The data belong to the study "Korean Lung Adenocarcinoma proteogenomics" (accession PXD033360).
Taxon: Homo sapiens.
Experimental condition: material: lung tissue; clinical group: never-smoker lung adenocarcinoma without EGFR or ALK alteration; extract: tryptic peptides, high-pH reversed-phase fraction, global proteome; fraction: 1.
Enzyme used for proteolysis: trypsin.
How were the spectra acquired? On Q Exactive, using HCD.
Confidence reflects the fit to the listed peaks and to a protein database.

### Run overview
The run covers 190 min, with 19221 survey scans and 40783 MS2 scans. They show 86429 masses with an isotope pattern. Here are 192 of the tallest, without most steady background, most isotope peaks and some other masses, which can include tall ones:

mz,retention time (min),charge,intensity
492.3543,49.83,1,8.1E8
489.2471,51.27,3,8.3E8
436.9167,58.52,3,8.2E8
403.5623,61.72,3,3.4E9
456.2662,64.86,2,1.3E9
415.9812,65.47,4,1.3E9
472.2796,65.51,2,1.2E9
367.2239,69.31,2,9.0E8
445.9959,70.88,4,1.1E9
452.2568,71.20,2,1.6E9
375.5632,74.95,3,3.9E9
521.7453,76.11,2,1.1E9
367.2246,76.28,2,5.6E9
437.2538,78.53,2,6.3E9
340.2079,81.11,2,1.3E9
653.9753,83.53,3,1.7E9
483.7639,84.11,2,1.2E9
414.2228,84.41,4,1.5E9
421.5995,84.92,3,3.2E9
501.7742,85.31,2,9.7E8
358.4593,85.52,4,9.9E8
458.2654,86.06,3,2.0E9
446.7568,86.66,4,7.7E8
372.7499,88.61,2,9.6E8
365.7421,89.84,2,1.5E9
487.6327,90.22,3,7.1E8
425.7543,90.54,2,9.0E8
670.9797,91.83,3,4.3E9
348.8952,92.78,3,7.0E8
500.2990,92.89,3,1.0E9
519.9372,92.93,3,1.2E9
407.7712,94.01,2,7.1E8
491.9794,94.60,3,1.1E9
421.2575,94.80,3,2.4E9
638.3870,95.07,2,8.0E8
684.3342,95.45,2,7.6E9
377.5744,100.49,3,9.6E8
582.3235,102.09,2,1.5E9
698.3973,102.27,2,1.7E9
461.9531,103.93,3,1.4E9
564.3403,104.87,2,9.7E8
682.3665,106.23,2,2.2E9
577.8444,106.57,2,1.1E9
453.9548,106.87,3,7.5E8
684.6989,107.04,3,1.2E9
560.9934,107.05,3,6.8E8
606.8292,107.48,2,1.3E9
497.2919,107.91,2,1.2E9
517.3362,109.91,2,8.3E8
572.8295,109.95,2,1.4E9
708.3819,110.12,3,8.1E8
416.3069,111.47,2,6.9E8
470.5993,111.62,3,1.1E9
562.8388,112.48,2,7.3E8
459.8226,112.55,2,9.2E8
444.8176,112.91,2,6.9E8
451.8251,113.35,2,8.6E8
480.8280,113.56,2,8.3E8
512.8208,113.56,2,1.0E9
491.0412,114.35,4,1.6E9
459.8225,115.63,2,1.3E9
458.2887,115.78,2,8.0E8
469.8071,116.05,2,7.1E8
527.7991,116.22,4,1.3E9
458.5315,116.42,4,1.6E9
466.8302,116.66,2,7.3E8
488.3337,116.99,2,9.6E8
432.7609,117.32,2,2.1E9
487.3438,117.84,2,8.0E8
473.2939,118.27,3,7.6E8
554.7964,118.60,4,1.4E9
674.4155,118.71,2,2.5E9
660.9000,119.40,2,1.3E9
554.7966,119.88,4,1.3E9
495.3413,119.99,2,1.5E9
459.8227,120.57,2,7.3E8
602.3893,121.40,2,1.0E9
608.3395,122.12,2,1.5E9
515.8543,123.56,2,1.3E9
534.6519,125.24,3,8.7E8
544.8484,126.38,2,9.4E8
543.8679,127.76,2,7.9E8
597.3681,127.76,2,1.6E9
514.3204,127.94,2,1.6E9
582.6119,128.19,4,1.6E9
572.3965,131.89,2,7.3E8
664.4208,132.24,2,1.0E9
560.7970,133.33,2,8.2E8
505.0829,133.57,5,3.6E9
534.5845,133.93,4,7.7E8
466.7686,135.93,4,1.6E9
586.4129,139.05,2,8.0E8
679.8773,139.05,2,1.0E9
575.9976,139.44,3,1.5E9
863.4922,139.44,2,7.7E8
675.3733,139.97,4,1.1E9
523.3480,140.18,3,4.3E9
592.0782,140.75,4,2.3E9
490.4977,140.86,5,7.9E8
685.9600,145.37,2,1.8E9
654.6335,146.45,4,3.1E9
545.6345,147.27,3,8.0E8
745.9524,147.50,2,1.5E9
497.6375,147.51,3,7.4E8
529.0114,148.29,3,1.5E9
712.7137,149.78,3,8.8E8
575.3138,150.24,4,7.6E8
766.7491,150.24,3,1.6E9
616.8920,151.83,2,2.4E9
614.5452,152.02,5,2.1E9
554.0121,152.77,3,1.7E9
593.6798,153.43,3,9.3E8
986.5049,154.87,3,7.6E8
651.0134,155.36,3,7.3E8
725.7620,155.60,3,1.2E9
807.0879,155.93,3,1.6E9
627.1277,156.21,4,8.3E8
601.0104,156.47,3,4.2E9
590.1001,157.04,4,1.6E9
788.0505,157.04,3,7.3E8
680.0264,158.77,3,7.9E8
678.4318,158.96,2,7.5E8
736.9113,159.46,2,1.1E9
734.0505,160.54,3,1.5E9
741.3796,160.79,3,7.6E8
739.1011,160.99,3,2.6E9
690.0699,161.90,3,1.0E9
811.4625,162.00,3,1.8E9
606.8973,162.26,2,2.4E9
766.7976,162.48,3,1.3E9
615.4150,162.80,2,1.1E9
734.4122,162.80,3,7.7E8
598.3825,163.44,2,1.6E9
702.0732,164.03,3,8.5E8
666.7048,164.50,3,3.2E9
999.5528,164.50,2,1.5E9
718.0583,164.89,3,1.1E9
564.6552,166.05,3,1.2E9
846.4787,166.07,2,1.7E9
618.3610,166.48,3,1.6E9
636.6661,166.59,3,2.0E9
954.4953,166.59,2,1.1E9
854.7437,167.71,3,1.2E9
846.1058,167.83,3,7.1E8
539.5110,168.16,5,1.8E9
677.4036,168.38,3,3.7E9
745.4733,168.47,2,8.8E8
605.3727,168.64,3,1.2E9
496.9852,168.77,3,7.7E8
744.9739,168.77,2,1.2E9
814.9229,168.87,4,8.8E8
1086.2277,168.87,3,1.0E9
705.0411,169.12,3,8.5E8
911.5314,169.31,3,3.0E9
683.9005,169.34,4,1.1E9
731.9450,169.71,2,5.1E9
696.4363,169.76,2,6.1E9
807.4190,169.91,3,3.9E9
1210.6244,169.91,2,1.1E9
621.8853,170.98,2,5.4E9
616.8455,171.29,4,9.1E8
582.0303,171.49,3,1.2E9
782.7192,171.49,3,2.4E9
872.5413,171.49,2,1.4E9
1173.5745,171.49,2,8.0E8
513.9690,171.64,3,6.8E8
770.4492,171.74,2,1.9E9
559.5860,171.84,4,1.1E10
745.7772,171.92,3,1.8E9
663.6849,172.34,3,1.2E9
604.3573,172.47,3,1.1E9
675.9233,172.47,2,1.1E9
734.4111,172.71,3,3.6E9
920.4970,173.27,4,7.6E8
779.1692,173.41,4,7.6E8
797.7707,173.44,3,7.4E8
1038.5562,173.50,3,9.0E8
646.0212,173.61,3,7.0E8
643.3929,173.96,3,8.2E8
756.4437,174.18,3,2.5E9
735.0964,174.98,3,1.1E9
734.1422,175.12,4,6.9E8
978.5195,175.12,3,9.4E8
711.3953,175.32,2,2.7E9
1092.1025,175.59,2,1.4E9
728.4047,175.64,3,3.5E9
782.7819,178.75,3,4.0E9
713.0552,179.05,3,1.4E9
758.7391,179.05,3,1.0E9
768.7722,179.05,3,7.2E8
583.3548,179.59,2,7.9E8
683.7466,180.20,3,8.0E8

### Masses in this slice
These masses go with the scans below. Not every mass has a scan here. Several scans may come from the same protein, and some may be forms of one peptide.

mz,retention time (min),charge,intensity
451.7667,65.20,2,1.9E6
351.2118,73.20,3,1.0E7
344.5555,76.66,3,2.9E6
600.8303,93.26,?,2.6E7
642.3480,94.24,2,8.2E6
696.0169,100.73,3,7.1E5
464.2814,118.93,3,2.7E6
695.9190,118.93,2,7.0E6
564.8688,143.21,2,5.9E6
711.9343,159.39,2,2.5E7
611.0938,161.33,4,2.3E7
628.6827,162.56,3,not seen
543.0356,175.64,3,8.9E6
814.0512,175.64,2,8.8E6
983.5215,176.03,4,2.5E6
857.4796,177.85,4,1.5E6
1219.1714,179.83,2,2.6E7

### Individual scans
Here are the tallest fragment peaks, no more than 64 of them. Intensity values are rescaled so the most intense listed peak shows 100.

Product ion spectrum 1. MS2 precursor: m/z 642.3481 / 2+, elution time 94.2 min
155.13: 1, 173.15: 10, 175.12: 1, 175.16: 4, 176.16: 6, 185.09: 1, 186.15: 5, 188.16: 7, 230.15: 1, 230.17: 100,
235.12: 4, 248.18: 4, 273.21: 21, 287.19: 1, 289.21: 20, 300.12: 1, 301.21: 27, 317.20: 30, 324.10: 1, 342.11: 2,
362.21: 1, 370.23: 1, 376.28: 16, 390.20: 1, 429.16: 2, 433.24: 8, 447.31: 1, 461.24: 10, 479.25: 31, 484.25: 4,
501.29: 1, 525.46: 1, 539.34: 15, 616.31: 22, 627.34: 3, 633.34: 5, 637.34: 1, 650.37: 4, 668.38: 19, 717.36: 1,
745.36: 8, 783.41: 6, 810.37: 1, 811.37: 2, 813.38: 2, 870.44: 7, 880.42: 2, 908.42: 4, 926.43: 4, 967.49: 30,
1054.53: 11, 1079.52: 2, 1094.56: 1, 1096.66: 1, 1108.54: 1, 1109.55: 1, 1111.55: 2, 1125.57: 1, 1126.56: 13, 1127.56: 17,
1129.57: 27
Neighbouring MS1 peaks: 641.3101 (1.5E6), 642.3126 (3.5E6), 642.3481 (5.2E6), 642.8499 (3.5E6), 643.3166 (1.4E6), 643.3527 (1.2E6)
Peak assignments:
- cleaved tag, 230.17
- a1, 289.21
- internal PSD, 300.12
- b1, 317.20
- y1, 376.28
- internal PSDE, 429.16
- y6++, 484.25
- b3, 501.29
- y2, 539.34
- b4, 616.31
- precursor-H2O++, 633.34
- y3-H2O, 650.37
- y3, 668.38
- a5, 717.36
- b5, 745.36
- y4, 783.41
- y5, 870.44
- a6, 880.42
- b6, 908.42
- y6, 967.49
Interpretation: [TMT6plex]-SPSDEYK[TMT6plex]
Chance of being right: 99%
Source protein: mRNA turnover protein 4 homolog (MRTO4, Q9UKD2)

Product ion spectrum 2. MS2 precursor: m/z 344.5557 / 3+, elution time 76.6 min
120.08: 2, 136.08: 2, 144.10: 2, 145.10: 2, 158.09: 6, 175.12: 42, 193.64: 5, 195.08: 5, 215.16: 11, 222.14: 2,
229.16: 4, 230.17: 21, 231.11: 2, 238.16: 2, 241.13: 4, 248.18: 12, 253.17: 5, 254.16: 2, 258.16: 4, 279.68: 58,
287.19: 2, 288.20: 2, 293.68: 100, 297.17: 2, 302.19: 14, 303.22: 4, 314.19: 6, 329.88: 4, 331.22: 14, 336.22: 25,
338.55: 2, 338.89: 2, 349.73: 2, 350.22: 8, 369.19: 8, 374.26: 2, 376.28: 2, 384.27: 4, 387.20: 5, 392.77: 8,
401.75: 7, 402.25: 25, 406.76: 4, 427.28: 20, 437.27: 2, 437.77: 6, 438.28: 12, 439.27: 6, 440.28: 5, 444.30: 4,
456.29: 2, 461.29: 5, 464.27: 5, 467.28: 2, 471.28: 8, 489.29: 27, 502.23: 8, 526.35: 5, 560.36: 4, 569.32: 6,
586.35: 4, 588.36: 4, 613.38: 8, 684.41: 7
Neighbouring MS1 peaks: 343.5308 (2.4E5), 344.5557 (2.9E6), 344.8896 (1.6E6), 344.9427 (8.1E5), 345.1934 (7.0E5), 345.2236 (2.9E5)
Peak assignments:
- y1-NH3, 158.09
- y1, 175.12
- cleaved tag, 230.17
- a1, 303.22
- y2-NH3, 314.19
- b1, 331.22
- precursor-H2O+++, 338.55
- precursor-H2O+++ iso1, 338.89
- a2, 374.26
- b2, 402.25
- y3-NH3, 427.28
- y3, 444.30
- internal SVLR, 456.29
- a3, 461.29
- b3-H2O, 471.28
- b3, 489.29
- y4-NH3, 526.35
- a4, 560.36
- b4, 588.36
- y5-NH3, 613.38
- y6-NH3, 684.41
Interpretation: [TMT6plex]-TASVLRR
Chance of being right: 98%
Source protein: Oxidoreductase NAD-binding domain-containing protein 1 (OXNAD1, Q96HP4)

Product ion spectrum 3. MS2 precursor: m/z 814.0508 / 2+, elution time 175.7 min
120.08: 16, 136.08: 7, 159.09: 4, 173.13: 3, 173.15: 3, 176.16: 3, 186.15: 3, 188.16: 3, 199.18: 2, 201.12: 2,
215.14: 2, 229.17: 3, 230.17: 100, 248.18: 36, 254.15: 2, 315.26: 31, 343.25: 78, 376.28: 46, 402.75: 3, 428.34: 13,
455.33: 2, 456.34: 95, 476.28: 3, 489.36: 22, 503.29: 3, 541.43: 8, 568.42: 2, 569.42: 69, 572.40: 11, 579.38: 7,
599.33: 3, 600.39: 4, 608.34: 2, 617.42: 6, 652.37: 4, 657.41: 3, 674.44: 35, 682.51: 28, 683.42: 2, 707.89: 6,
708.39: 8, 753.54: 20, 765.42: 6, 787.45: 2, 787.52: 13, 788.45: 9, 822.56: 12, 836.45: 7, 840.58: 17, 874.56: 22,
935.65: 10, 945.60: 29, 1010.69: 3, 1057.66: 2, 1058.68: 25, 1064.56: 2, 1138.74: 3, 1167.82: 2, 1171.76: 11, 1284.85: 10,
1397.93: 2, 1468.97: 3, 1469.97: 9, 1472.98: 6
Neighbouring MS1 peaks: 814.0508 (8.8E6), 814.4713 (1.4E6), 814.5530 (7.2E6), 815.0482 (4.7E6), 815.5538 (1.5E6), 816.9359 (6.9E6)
Peak assignments:
- internal SI-CO, 173.13
- internal SI, 201.12
- cleaved tag, 230.17
- a1, 315.26
- b1, 343.25
- y1, 376.28
- a2, 428.34
- b2, 456.34
- y2, 489.36
- a3, 541.43
- b3, 569.42
- y3-NH3, 600.39
- y3, 617.42
- y4-NH3, 657.41
- y4, 674.44
- b4, 682.51
- b5, 753.54
- y5, 787.52
- b6-H2O, 822.56
- b6, 840.58
- y6, 874.56
- b7-H2O, 935.65
- y7, 945.60
- b8, 1010.69
- y8, 1058.68
- b9, 1138.74
- y9, 1171.76
- y10, 1284.85
Interpretation: [TMT6plex]-LLIIASIGQLK[TMT6plex]
Chance of being right: 99%
Source protein: Tubulin-specific chaperone E (TBCE, Q15813)

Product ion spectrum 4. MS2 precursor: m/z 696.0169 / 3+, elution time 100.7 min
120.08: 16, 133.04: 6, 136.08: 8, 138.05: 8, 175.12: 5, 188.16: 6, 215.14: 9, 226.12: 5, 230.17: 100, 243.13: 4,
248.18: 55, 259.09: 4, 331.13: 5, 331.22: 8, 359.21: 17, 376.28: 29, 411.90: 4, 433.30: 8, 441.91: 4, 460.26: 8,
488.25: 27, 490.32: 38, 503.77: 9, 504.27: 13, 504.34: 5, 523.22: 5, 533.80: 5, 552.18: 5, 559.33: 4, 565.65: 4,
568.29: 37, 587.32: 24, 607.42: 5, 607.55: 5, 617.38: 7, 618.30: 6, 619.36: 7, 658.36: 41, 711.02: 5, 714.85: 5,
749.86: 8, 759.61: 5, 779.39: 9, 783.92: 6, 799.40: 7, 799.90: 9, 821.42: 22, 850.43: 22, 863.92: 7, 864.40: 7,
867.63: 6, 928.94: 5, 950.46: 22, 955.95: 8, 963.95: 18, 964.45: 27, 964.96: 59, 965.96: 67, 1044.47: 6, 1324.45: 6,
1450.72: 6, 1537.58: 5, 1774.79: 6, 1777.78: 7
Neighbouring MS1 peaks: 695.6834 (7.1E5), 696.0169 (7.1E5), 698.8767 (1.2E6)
Peak assignments:
- imm(C(cam)), 133.04
- imm(Y), 136.08
- cleaved tag, 230.17
- internal EE, 259.09
- a1, 331.22
- b1, 359.21
- y1, 376.28
- y2, 433.30
- a2, 460.26
- b2, 488.25
- y3, 490.32
- y7++, 503.77
- y7++ iso1, 504.27
- a3, 559.33
- y8++, 568.29
- b3, 587.32
- b8++, 618.30
- y4, 619.36
- b4, 658.36
- y11++, 749.86
- y5, 779.39
- y12++, 799.40
- y12++ iso1, 799.90
- b5, 821.42
- y6, 850.43
- y13++, 863.92
- b6, 950.46
Interpretation: [TMT6plex]-EEVAYEERAC[Carbamidomethyl]EGGK[TMT6plex] at M+1
Chance of being right: 99%
Source protein: Heme-binding protein 1 (HEBP1, Q9NRV9)

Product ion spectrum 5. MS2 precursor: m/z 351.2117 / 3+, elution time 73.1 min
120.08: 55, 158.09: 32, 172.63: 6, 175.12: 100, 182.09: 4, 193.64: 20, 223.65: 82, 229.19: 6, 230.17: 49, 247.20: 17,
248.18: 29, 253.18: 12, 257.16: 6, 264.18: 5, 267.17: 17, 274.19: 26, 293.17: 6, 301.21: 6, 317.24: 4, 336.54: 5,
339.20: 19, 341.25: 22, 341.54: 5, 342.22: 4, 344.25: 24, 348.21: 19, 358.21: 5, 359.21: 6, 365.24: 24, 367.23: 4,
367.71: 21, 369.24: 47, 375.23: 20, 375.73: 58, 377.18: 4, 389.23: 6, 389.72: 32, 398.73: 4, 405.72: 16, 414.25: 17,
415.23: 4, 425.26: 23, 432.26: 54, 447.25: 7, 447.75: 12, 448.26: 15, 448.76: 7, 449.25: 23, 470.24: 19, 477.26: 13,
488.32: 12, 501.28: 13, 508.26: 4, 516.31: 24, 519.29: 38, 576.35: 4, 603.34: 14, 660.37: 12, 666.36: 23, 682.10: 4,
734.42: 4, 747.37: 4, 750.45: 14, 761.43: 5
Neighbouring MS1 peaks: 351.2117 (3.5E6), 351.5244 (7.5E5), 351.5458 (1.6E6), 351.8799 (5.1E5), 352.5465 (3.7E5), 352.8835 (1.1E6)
Peak assignments:
- imm(F), 120.08
- y1-NH3, 158.09
- y1, 175.12
- b1++, 193.64
- cleaved tag, 230.17
- y2-NH3, 257.16
- y2, 274.19
- b4++, 339.20
- y3-NH3, 358.21
- y3, 375.23
- b5++, 389.72
- y4-H2O, 414.25
- y4-NH3, 415.23
- y4, 432.26
- y5-H2O, 501.28
- b2-NH3, 516.31
- y5, 519.29
- b3-NH3, 603.34
- b4-NH3, 660.37
- y6, 666.36
Interpretation: [TMT6plex]-RFSGTVR
Chance of being right: 99%
Source protein: Large ribosomal subunit protein uL1 (RPL10A, P62906) (or a close relative)

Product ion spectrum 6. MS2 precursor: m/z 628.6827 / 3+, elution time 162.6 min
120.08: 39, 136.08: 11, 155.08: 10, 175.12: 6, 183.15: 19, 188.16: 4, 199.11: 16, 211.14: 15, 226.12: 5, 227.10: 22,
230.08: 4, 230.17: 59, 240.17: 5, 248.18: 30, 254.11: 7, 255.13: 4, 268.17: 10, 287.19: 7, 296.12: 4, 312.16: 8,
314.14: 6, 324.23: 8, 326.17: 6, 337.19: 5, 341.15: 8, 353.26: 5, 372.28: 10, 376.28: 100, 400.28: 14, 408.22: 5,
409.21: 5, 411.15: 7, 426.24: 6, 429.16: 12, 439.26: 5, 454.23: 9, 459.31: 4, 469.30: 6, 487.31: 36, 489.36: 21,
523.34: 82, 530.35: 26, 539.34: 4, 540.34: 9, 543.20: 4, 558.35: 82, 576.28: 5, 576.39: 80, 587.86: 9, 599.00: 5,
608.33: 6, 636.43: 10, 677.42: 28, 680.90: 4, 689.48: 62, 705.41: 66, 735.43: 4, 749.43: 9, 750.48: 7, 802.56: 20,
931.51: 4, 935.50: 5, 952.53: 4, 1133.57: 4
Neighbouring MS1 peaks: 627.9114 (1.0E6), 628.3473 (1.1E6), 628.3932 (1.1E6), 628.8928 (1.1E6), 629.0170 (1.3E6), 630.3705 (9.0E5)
Peak assignments:
- imm(F), 120.08
- internal PE-CO, 199.11
- internal PE, 227.10
- internal DN, 230.08
- cleaved tag, 230.17
- b1, 287.19
- internal PES-H2O, 296.12
- internal PES, 314.14
- a2, 372.28
- y1, 376.28
- b2, 400.28
- internal PESD, 429.16
- a3, 459.31
- b3-H2O, 469.30
- b3, 487.31
- y2, 523.34
- a4, 530.35
- b4-H2O, 540.34
- internal PESDN, 543.20
- b4, 558.35
- y3, 636.43
- a5, 677.42
- b5, 705.41
- y4, 750.48
- b7, 931.51
- y6-NH3, 935.50
- y6, 952.53
- b9, 1133.57
Interpretation: [TMT6plex]-GISAFPESDNLFK[TMT6plex] at M+1
Chance of being right: 99%
Source protein: Ubiquitin-conjugating enzyme E2 C (UBE2C, O00762)

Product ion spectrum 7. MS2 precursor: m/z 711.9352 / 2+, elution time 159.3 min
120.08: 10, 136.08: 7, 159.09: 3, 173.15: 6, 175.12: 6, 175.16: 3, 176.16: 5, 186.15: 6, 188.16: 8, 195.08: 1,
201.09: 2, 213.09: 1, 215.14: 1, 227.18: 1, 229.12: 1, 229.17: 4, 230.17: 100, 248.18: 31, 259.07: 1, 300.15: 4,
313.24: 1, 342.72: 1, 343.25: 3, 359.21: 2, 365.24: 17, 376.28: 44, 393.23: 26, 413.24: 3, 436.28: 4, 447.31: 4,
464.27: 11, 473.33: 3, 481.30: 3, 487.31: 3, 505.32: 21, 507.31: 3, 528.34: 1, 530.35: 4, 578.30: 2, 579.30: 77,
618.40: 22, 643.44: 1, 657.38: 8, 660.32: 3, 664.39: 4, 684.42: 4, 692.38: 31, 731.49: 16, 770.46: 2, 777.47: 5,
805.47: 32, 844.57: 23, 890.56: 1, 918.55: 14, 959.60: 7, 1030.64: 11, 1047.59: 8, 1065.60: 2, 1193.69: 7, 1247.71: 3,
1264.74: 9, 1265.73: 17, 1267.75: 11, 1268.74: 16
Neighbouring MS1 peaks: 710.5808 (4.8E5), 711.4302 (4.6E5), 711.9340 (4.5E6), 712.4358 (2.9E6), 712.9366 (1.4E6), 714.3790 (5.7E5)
Peak assignments:
- imm(Y), 136.08
- internal LL, 227.18
- internal DL, 229.12
- cleaved tag, 230.17
- internal ADL, 300.15
- a1, 365.24
- y1, 376.28
- b1, 393.23
- internal ADLL, 413.24
- a2, 436.28
- b2, 464.27
- y2-H2O, 487.31
- y2, 505.32
- b3, 579.30
- y3, 618.40
- a4, 664.39
- b4, 692.38
- y4, 731.49
- a5, 777.47
- b5, 805.47
- y5, 844.57
- a6, 890.56
- b6, 918.55
- y6, 959.60
- y7, 1030.64
- b7, 1047.59
Interpretation: [TMT6plex]-YADLLLEK[TMT6plex]
Chance of being right: 99%
Source protein: Cell division cycle 5-like protein (CDC5L, Q99459)

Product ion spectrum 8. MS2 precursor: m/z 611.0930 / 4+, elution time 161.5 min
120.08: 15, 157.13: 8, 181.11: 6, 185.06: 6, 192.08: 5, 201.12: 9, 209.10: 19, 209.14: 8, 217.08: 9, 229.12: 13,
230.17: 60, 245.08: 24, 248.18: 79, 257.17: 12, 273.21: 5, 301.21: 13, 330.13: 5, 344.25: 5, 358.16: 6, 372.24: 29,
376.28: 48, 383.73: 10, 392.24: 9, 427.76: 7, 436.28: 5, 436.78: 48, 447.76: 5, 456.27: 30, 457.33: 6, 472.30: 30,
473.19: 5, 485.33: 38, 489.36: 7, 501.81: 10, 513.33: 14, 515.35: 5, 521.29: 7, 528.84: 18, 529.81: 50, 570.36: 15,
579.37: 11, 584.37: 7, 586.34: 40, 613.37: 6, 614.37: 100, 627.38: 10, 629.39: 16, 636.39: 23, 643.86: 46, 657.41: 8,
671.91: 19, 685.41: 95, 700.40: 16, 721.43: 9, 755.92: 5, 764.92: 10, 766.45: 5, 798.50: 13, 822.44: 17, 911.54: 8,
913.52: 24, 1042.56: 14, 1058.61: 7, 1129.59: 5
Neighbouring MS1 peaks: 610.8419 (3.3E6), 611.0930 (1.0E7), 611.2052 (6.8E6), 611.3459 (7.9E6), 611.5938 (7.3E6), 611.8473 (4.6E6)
Peak assignments:
- imm(F), 120.08
- internal AH-CO, 181.11
- internal ID-CO, 201.12
- internal AH, 209.10
- internal DE-CO, 217.08
- internal ID, 229.12
- cleaved tag, 230.17
- internal DE, 245.08
- a1, 273.21
- b1, 301.21
- a2, 344.25
- internal IDE, 358.16
- b2, 372.24
- y1, 376.28
- y5-NH3++, 383.73
- y5++, 392.24
- y6++, 427.76
- y7-NH3++, 447.76
- y7++, 456.27
- a3, 457.33
- internal DELD, 473.19
- b3, 485.33
- y2-NH3, 515.35
- y8-NH3++, 521.29
- y8++, 529.81
- y9++, 586.34
- b4, 614.37
- y4-NH3, 629.39
- y10++, 643.86
- a5, 657.41
- b5, 685.41
- y11++, 700.40
- y12-H2O++, 755.92
- y12++, 764.92
- y5-NH3, 766.45
- b6, 798.50
- y13++, 822.44
- y7, 911.54
- b7, 913.52
- b8, 1042.56
- y8, 1058.61
Interpretation: [TMT6plex]-AALEAIDELDLFGAHGGRK[TMT6plex]
Chance of being right: 99%
Source protein: Phosphorylase b kinase regulatory subunit alpha, liver isoform (PHKA2, P46019)

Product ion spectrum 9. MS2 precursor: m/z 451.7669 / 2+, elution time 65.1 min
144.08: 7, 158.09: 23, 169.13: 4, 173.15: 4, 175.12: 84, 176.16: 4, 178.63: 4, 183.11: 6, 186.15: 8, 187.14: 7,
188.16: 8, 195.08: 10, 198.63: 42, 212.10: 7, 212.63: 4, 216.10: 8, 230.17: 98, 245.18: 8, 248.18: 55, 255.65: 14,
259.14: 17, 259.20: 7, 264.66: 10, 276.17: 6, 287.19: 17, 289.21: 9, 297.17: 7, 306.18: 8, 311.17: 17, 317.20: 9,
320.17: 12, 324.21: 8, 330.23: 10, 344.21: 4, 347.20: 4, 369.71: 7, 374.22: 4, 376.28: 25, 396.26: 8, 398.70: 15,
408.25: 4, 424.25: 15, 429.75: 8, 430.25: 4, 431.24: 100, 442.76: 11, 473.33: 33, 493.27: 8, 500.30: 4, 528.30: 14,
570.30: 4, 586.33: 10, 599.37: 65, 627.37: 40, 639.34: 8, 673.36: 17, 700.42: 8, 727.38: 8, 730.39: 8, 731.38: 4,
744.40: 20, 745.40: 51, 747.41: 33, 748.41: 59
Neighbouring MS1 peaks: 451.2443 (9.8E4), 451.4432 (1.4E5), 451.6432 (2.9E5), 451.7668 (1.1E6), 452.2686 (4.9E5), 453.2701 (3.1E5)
Peak assignments:
- y1-NH3, 158.09
- y1, 175.12
- internal GGP, 212.10
- cleaved tag, 230.17
- y2-NH3, 259.14
- y2, 276.17
- a1, 289.21
- internal GGPV, 311.17
- b1, 317.20
- b2, 374.22
- b3, 431.24
- precursor-H2O++, 442.76
- a4, 500.30
- b4, 528.30
- y6, 586.33
- a5, 599.37
- b5, 627.37
Interpretation: [TMT6plex]-SGGPVTR
Chance of being right: 80%
Source protein: PR domain zinc finger protein 2 (PRDM2, Q13029), if the peptide is right

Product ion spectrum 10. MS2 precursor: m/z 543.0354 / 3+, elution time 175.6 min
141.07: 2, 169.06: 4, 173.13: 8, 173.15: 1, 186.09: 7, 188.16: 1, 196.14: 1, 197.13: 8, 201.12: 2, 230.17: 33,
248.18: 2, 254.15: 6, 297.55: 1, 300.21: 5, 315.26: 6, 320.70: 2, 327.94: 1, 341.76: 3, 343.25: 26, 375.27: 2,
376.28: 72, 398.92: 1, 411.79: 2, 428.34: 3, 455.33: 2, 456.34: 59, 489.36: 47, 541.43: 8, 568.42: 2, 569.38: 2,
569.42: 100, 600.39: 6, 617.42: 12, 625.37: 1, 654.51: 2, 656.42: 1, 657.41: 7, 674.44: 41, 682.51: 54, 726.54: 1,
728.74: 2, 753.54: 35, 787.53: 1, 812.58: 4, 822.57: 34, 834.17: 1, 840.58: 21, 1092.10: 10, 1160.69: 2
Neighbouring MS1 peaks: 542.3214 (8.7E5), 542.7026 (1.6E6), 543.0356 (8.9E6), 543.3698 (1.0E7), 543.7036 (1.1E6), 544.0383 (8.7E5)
The same neutral mass as scan 3, at another charge and at about the same time. Recurring here: that scan's b4, b5, b6, y1, y2, y3, y4 and y5.
Peak assignments:
- internal SI-CO, 173.13
- internal GQ, 186.09
- internal SI, 201.12
- cleaved tag, 230.17
- a1, 315.26
- b1, 343.25
- y1, 376.28
- a2, 428.34
- b2, 456.34
- y2, 489.36
- a3, 541.43
- b3, 569.42
- y3-NH3, 600.39
- y3, 617.42
- a4, 654.51
- y4-NH3, 657.41
- y4, 674.44
- b4, 682.51
- b5, 753.54
- y5, 787.53
- a6, 812.58
- b6-H2O, 822.57
- b6, 840.58
Interpretation: [TMT6plex]-LLIIASIGQLK[TMT6plex]
Chance of being right: 99%
Source protein: Tubulin-specific chaperone E (TBCE, Q15813)

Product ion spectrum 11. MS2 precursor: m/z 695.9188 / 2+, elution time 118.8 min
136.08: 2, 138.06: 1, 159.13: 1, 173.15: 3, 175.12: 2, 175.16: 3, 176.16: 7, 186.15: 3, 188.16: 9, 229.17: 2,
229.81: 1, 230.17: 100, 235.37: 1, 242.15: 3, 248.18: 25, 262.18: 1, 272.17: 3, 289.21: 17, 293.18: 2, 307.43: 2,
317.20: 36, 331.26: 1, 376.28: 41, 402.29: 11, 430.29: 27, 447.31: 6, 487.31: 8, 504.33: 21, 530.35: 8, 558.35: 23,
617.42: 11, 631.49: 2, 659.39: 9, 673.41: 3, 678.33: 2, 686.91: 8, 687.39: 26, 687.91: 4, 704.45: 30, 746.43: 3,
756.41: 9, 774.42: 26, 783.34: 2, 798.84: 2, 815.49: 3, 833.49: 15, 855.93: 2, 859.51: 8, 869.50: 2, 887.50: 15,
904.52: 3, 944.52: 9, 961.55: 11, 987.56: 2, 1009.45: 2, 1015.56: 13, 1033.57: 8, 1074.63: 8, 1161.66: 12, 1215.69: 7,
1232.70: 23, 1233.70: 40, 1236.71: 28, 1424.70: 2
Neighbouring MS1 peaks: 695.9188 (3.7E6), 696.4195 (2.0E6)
Peak assignments:
- cleaved tag, 230.17
- internal LQ, 242.15
- a1, 289.21
- b1, 317.20
- y1, 376.28
- a2, 402.29
- b2, 430.29
- y2-NH3, 487.31
- y2, 504.33
- a3, 530.35
- b3, 558.35
- y3, 617.42
- a4, 659.39
- precursor-H2O++, 686.91
- b4, 687.39
- y4, 704.45
- a5, 746.43
- b5-H2O, 756.41
- b5, 774.42
- y5-H2O, 815.49
- y5, 833.49
- a6, 859.51
- b6-H2O, 869.50
- b6, 887.50
- y6-NH3, 944.52
- y6, 961.55
- a7, 987.56
- b7, 1015.56
- y7, 1074.63
Interpretation: [TMT6plex]-SLQESLQK[TMT6plex]
Chance of being right: 99%
Source protein: Rho-associated protein kinase 1 (ROCK1, Q13464)

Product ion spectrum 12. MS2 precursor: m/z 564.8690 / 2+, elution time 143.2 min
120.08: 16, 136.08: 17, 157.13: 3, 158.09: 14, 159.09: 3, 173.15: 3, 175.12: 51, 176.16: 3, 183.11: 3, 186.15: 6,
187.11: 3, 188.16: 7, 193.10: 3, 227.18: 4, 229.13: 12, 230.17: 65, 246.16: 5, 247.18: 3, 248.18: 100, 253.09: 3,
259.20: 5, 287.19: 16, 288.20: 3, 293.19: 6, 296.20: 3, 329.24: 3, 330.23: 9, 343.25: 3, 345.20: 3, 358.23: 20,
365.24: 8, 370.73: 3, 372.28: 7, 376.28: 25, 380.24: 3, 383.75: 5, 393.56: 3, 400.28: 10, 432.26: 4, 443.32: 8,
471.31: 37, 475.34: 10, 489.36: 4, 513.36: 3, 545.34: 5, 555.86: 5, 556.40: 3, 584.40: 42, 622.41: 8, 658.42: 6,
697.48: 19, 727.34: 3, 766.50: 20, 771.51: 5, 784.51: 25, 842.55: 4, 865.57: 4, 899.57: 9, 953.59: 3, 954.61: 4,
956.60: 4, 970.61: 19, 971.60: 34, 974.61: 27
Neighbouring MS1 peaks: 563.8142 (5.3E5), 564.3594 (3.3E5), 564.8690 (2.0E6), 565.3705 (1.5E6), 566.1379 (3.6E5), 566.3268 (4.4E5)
Peak assignments:
- y1-NH3, 158.09
- y1, 175.12
- internal SV, 187.11
- internal IL, 227.18
- y2-NH3, 229.13
- cleaved tag, 230.17
- y2, 246.16
- a1, 259.20
- b1, 287.19
- a2, 330.23
- b2, 358.23
- y4, 432.26
- a3, 443.32
- b3, 471.31
- y5, 545.34
- precursor-H2O++, 555.86
- a4, 556.40
- b4, 584.40
- y6, 658.42
- b5, 697.48
- b6-H2O, 766.50
- y7, 771.51
- b6, 784.51
- y8, 842.55
- b7-H2O, 865.57
Interpretation: [TMT6plex]-GAILLSVAR
Chance of being right: 99%
Source protein: General transcription and DNA repair factor IIH helicase subunit XPD (ERCC2, P18074)

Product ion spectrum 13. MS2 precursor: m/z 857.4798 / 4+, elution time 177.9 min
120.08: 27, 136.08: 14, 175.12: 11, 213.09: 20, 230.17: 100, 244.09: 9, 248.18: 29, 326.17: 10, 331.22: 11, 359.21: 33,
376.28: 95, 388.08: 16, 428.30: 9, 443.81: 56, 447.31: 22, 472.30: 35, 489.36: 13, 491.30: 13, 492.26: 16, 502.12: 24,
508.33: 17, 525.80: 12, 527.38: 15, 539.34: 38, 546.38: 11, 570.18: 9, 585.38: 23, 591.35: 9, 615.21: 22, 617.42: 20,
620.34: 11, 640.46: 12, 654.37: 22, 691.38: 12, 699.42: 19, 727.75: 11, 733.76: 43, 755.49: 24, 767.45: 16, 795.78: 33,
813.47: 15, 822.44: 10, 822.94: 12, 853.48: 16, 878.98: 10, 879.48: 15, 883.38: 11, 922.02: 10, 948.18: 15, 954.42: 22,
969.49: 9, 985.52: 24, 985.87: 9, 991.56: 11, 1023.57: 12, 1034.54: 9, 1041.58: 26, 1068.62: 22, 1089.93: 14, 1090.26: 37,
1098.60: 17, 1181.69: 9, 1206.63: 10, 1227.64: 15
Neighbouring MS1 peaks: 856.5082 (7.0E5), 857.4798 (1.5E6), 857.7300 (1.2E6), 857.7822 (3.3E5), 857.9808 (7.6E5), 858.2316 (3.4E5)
Peak assignments:
- cleaved tag, 230.17
- a1, 331.22
- b1, 359.21
- y1, 376.28
- y6++, 443.81
- y2, 447.31
- b2, 472.30
- y7++, 508.33
- y3, 546.38
- b3, 585.38
- y4, 617.42
- b4, 699.42
- y17+++, 733.76
- y19+++, 795.78
- b5, 813.47
- y14++, 922.02
- y15-NH3++, 991.56
- b7-H2O, 1023.57
- b16++, 1034.54
- b7, 1041.58
- b9, 1227.64
Interpretation: [TMT6plex]-ELINNLDADSLREVQQTLEELRAVAK[TMT6plex] at M+1
Chance of being right: 98%
Source protein: S1 RNA-binding domain-containing protein 1 (SRBD1, Q8N5C6)

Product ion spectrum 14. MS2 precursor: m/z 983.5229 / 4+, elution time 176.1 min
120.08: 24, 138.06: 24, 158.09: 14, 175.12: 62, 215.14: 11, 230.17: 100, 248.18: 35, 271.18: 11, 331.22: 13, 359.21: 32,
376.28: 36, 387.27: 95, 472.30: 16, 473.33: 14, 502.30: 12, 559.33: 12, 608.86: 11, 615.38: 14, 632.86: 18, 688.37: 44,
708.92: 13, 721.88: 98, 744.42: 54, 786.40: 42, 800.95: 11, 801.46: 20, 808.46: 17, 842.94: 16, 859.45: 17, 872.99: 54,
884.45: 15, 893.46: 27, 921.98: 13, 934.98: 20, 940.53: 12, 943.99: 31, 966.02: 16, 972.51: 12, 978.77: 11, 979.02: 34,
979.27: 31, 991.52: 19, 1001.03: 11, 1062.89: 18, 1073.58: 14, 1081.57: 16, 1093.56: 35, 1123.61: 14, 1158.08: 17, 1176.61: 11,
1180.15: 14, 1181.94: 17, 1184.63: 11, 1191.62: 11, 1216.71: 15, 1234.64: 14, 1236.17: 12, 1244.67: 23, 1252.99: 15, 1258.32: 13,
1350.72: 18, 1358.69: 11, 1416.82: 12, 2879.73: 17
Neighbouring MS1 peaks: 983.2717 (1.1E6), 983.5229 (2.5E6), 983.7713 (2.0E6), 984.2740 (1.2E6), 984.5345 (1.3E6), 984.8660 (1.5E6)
Peak assignments:
- y1-NH3, 158.09
- y1, 175.12
- internal LT, 215.14
- cleaved tag, 230.17
- y2-NH3, 271.18
- a1, 331.22
- b1, 359.21
- y3, 387.27
- b2, 472.30
- y4, 502.30
- b3, 559.33
- y8++, 608.86
- y5, 615.38
- b4, 688.37
- y10++, 708.92
- b10++, 721.88
- y6, 744.42
- b11++, 786.40
- b5, 801.46
- y12++, 808.46
- b12++, 842.94
- y7, 859.45
- y13++, 872.99
- b13-H2O++, 884.45
- b13++, 893.46
- b14-H2O++, 934.98
- b6-NH3, 940.53
- b14++, 943.99
- y15++, 966.02
- precursor-H2O++++, 978.77
- precursor-NH3++++, 979.02
- precursor-NH3++++ iso1, 979.27
- b15-H2O++, 991.52
- b24+++, 1062.89
- y26+++, 1081.57
- b17++, 1093.56
- y18++, 1123.61
- b18++, 1158.08
- y19++, 1180.15
- b27+++, 1181.94
- y8, 1216.71
- y20++, 1244.67
- y10, 1416.82
Interpretation: [TMT6plex]-EISELRQQNDELTTLADEAQSLK[TMT6plex]DEIDVLR at M+1
Chance of being right: 99%
Source protein: Protein Hook homolog 3 (HOOK3, Q86VS8)

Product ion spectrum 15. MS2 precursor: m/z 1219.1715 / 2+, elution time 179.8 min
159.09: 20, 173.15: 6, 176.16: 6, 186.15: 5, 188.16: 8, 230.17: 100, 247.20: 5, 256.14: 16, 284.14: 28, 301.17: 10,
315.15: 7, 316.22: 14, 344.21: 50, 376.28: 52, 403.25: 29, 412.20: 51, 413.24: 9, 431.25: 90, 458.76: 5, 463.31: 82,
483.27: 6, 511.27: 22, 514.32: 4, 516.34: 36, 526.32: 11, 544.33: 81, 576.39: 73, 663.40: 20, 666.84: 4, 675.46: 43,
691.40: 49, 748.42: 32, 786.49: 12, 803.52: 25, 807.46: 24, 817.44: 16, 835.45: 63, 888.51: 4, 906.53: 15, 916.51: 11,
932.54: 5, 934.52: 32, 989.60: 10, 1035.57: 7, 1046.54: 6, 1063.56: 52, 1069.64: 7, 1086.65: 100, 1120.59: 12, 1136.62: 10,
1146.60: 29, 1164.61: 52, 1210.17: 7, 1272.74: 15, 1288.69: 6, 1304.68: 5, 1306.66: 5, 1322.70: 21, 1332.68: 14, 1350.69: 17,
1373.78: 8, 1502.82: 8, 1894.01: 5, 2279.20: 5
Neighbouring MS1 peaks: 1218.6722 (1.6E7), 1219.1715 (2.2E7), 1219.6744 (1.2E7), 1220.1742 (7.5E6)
Peak assignments:
- imm(W), 159.09
- cleaved tag, 230.17
- internal WP-CO, 256.14
- internal WP, 284.14
- internal WQ, 315.15
- a1, 316.22
- b1, 344.21
- y1, 376.28
- a2, 403.25
- internal PWQ, 412.20
- b2-H2O, 413.24
- b2, 431.25
- y2, 463.31
- internal PWQV, 511.27
- a3, 516.34
- b3-H2O, 526.32
- b3, 544.33
- y3, 576.39
- a4, 663.40
- y4, 675.46
- b4, 691.40
- b5, 748.42
- y5-NH3, 786.49
- y5, 803.52
- a6, 807.46
- b6-H2O, 817.44
- b6, 835.45
- a7, 906.53
- b7-H2O, 916.51
- b7, 934.52
- y6, 989.60
- a8, 1035.57
- b8-NH3, 1046.54
- b8, 1063.56
- y7, 1086.65
- a9, 1136.62
- b9-H2O, 1146.60
- b9, 1164.61
- precursor-NH3++, 1210.17
- y8, 1272.74
- a10, 1322.70
- b10-H2O, 1332.68
- b10, 1350.69
- y9, 1373.78
- y10, 1502.82
Interpretation: [TMT6plex]-NSLFGSVETWPWQVLSK[TMT6plex] at M+1
Chance of being right: 99%
Source protein: Heme-binding protein 1 (HEBP1, Q9NRV9)

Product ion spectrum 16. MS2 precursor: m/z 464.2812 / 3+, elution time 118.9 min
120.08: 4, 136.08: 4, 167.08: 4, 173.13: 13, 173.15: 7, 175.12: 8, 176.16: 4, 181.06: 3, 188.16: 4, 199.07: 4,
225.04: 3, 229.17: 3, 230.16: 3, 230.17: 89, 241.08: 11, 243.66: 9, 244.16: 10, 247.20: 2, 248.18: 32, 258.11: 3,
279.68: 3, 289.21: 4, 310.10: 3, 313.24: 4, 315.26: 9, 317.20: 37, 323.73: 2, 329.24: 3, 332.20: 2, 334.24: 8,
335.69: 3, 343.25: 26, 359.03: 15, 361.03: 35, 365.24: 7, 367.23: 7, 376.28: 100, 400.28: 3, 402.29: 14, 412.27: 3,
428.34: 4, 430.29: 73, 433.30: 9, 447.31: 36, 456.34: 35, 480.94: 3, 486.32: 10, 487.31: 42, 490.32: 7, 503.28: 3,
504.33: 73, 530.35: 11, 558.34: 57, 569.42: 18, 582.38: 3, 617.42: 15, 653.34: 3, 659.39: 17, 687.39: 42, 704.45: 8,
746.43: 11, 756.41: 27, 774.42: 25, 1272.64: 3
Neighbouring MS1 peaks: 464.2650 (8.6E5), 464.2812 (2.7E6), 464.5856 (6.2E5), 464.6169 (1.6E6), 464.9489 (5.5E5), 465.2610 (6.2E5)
Same neutral mass as scan 11, in a different charge state and at about the same time. The peaks in common include that scan's b2, b3, b4, b5, y1, y2, y3 and y4.
Peak assignments:
- cleaved tag, 230.17
- y2-NH3++, 244.16
- internal QE, 258.11
- a1, 289.21
- b1, 317.20
- y1, 376.28
- a2, 402.29
- b2-H2O, 412.27
- b2, 430.29
- y2-H2O, 486.32
- y2-NH3, 487.31
- y2, 504.33
- a3, 530.35
- b3, 558.34
- y3, 617.42
- a4, 659.39
- b4, 687.39
- y4, 704.45
- a5, 746.43
- b5-H2O, 756.41
- b5, 774.42
Interpretation: [TMT6plex]-SLQESLQK[TMT6plex]
Chance of being right: 99%
Source protein: Rho-associated protein kinase 1 (ROCK1, Q13464)

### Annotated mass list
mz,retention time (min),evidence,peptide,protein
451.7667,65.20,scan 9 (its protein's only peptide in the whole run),[TMT6plex]-SGGPVTR (uncertain),"PRDM2, if the peptide is right (rests on one peptide)"
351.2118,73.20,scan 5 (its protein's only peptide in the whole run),[TMT6plex]-RFSGTVR,RPL10A (or a close relative) (rests on one peptide)
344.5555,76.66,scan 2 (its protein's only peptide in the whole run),[TMT6plex]-TASVLRR,OXNAD1 (rests on one peptide)
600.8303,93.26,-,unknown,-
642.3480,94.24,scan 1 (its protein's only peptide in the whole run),[TMT6plex]-SPSDEYK[TMT6plex],MRTO4 (rests on one peptide)
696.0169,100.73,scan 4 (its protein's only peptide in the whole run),[TMT6plex]-EEVAYEERAC[Carbamidomethyl]EGGK[TMT6plex] at M+1,HEBP1 (rests on one peptide)
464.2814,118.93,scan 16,[TMT6plex]-SLQESLQK[TMT6plex],ROCK1
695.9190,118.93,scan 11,[TMT6plex]-SLQESLQK[TMT6plex],ROCK1
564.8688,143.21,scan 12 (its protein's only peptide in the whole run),[TMT6plex]-GAILLSVAR,ERCC2 (rests on one peptide)
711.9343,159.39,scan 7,[TMT6plex]-YADLLLEK[TMT6plex],CDC5L
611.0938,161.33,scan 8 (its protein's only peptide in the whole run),[TMT6plex]-AALEAIDELDLFGAHGGRK[TMT6plex],PHKA2 (rests on one peptide)
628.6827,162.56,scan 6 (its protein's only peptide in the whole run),[TMT6plex]-GISAFPESDNLFK[TMT6plex] at M+1,UBE2C (rests on one peptide)
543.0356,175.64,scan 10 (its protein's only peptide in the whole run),[TMT6plex]-LLIIASIGQLK[TMT6plex],TBCE (rests on one peptide)
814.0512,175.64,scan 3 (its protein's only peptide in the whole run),[TMT6plex]-LLIIASIGQLK[TMT6plex],TBCE (rests on one peptide)
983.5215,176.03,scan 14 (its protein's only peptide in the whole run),[TMT6plex]-EISELRQQNDELTTLADEAQSLK[TMT6plex]DEIDVLR at M+1,HOOK3 (rests on one peptide)
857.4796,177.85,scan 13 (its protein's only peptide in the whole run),[TMT6plex]-ELINNLDADSLREVQQTLEELRAVAK[TMT6plex] at M+1,SRBD1 (rests on one peptide)
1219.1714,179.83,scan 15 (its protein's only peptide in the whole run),[TMT6plex]-NSLFGSVETWPWQVLSK[TMT6plex] at M+1,HEBP1 (rests on one peptide)

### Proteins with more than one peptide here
- Scans 4 and 15: 2 peptides of Heme-binding protein 1 (HEBP1, Q9NRV9). These scans cover residues 7-23 and 27-40 of its 189 residues.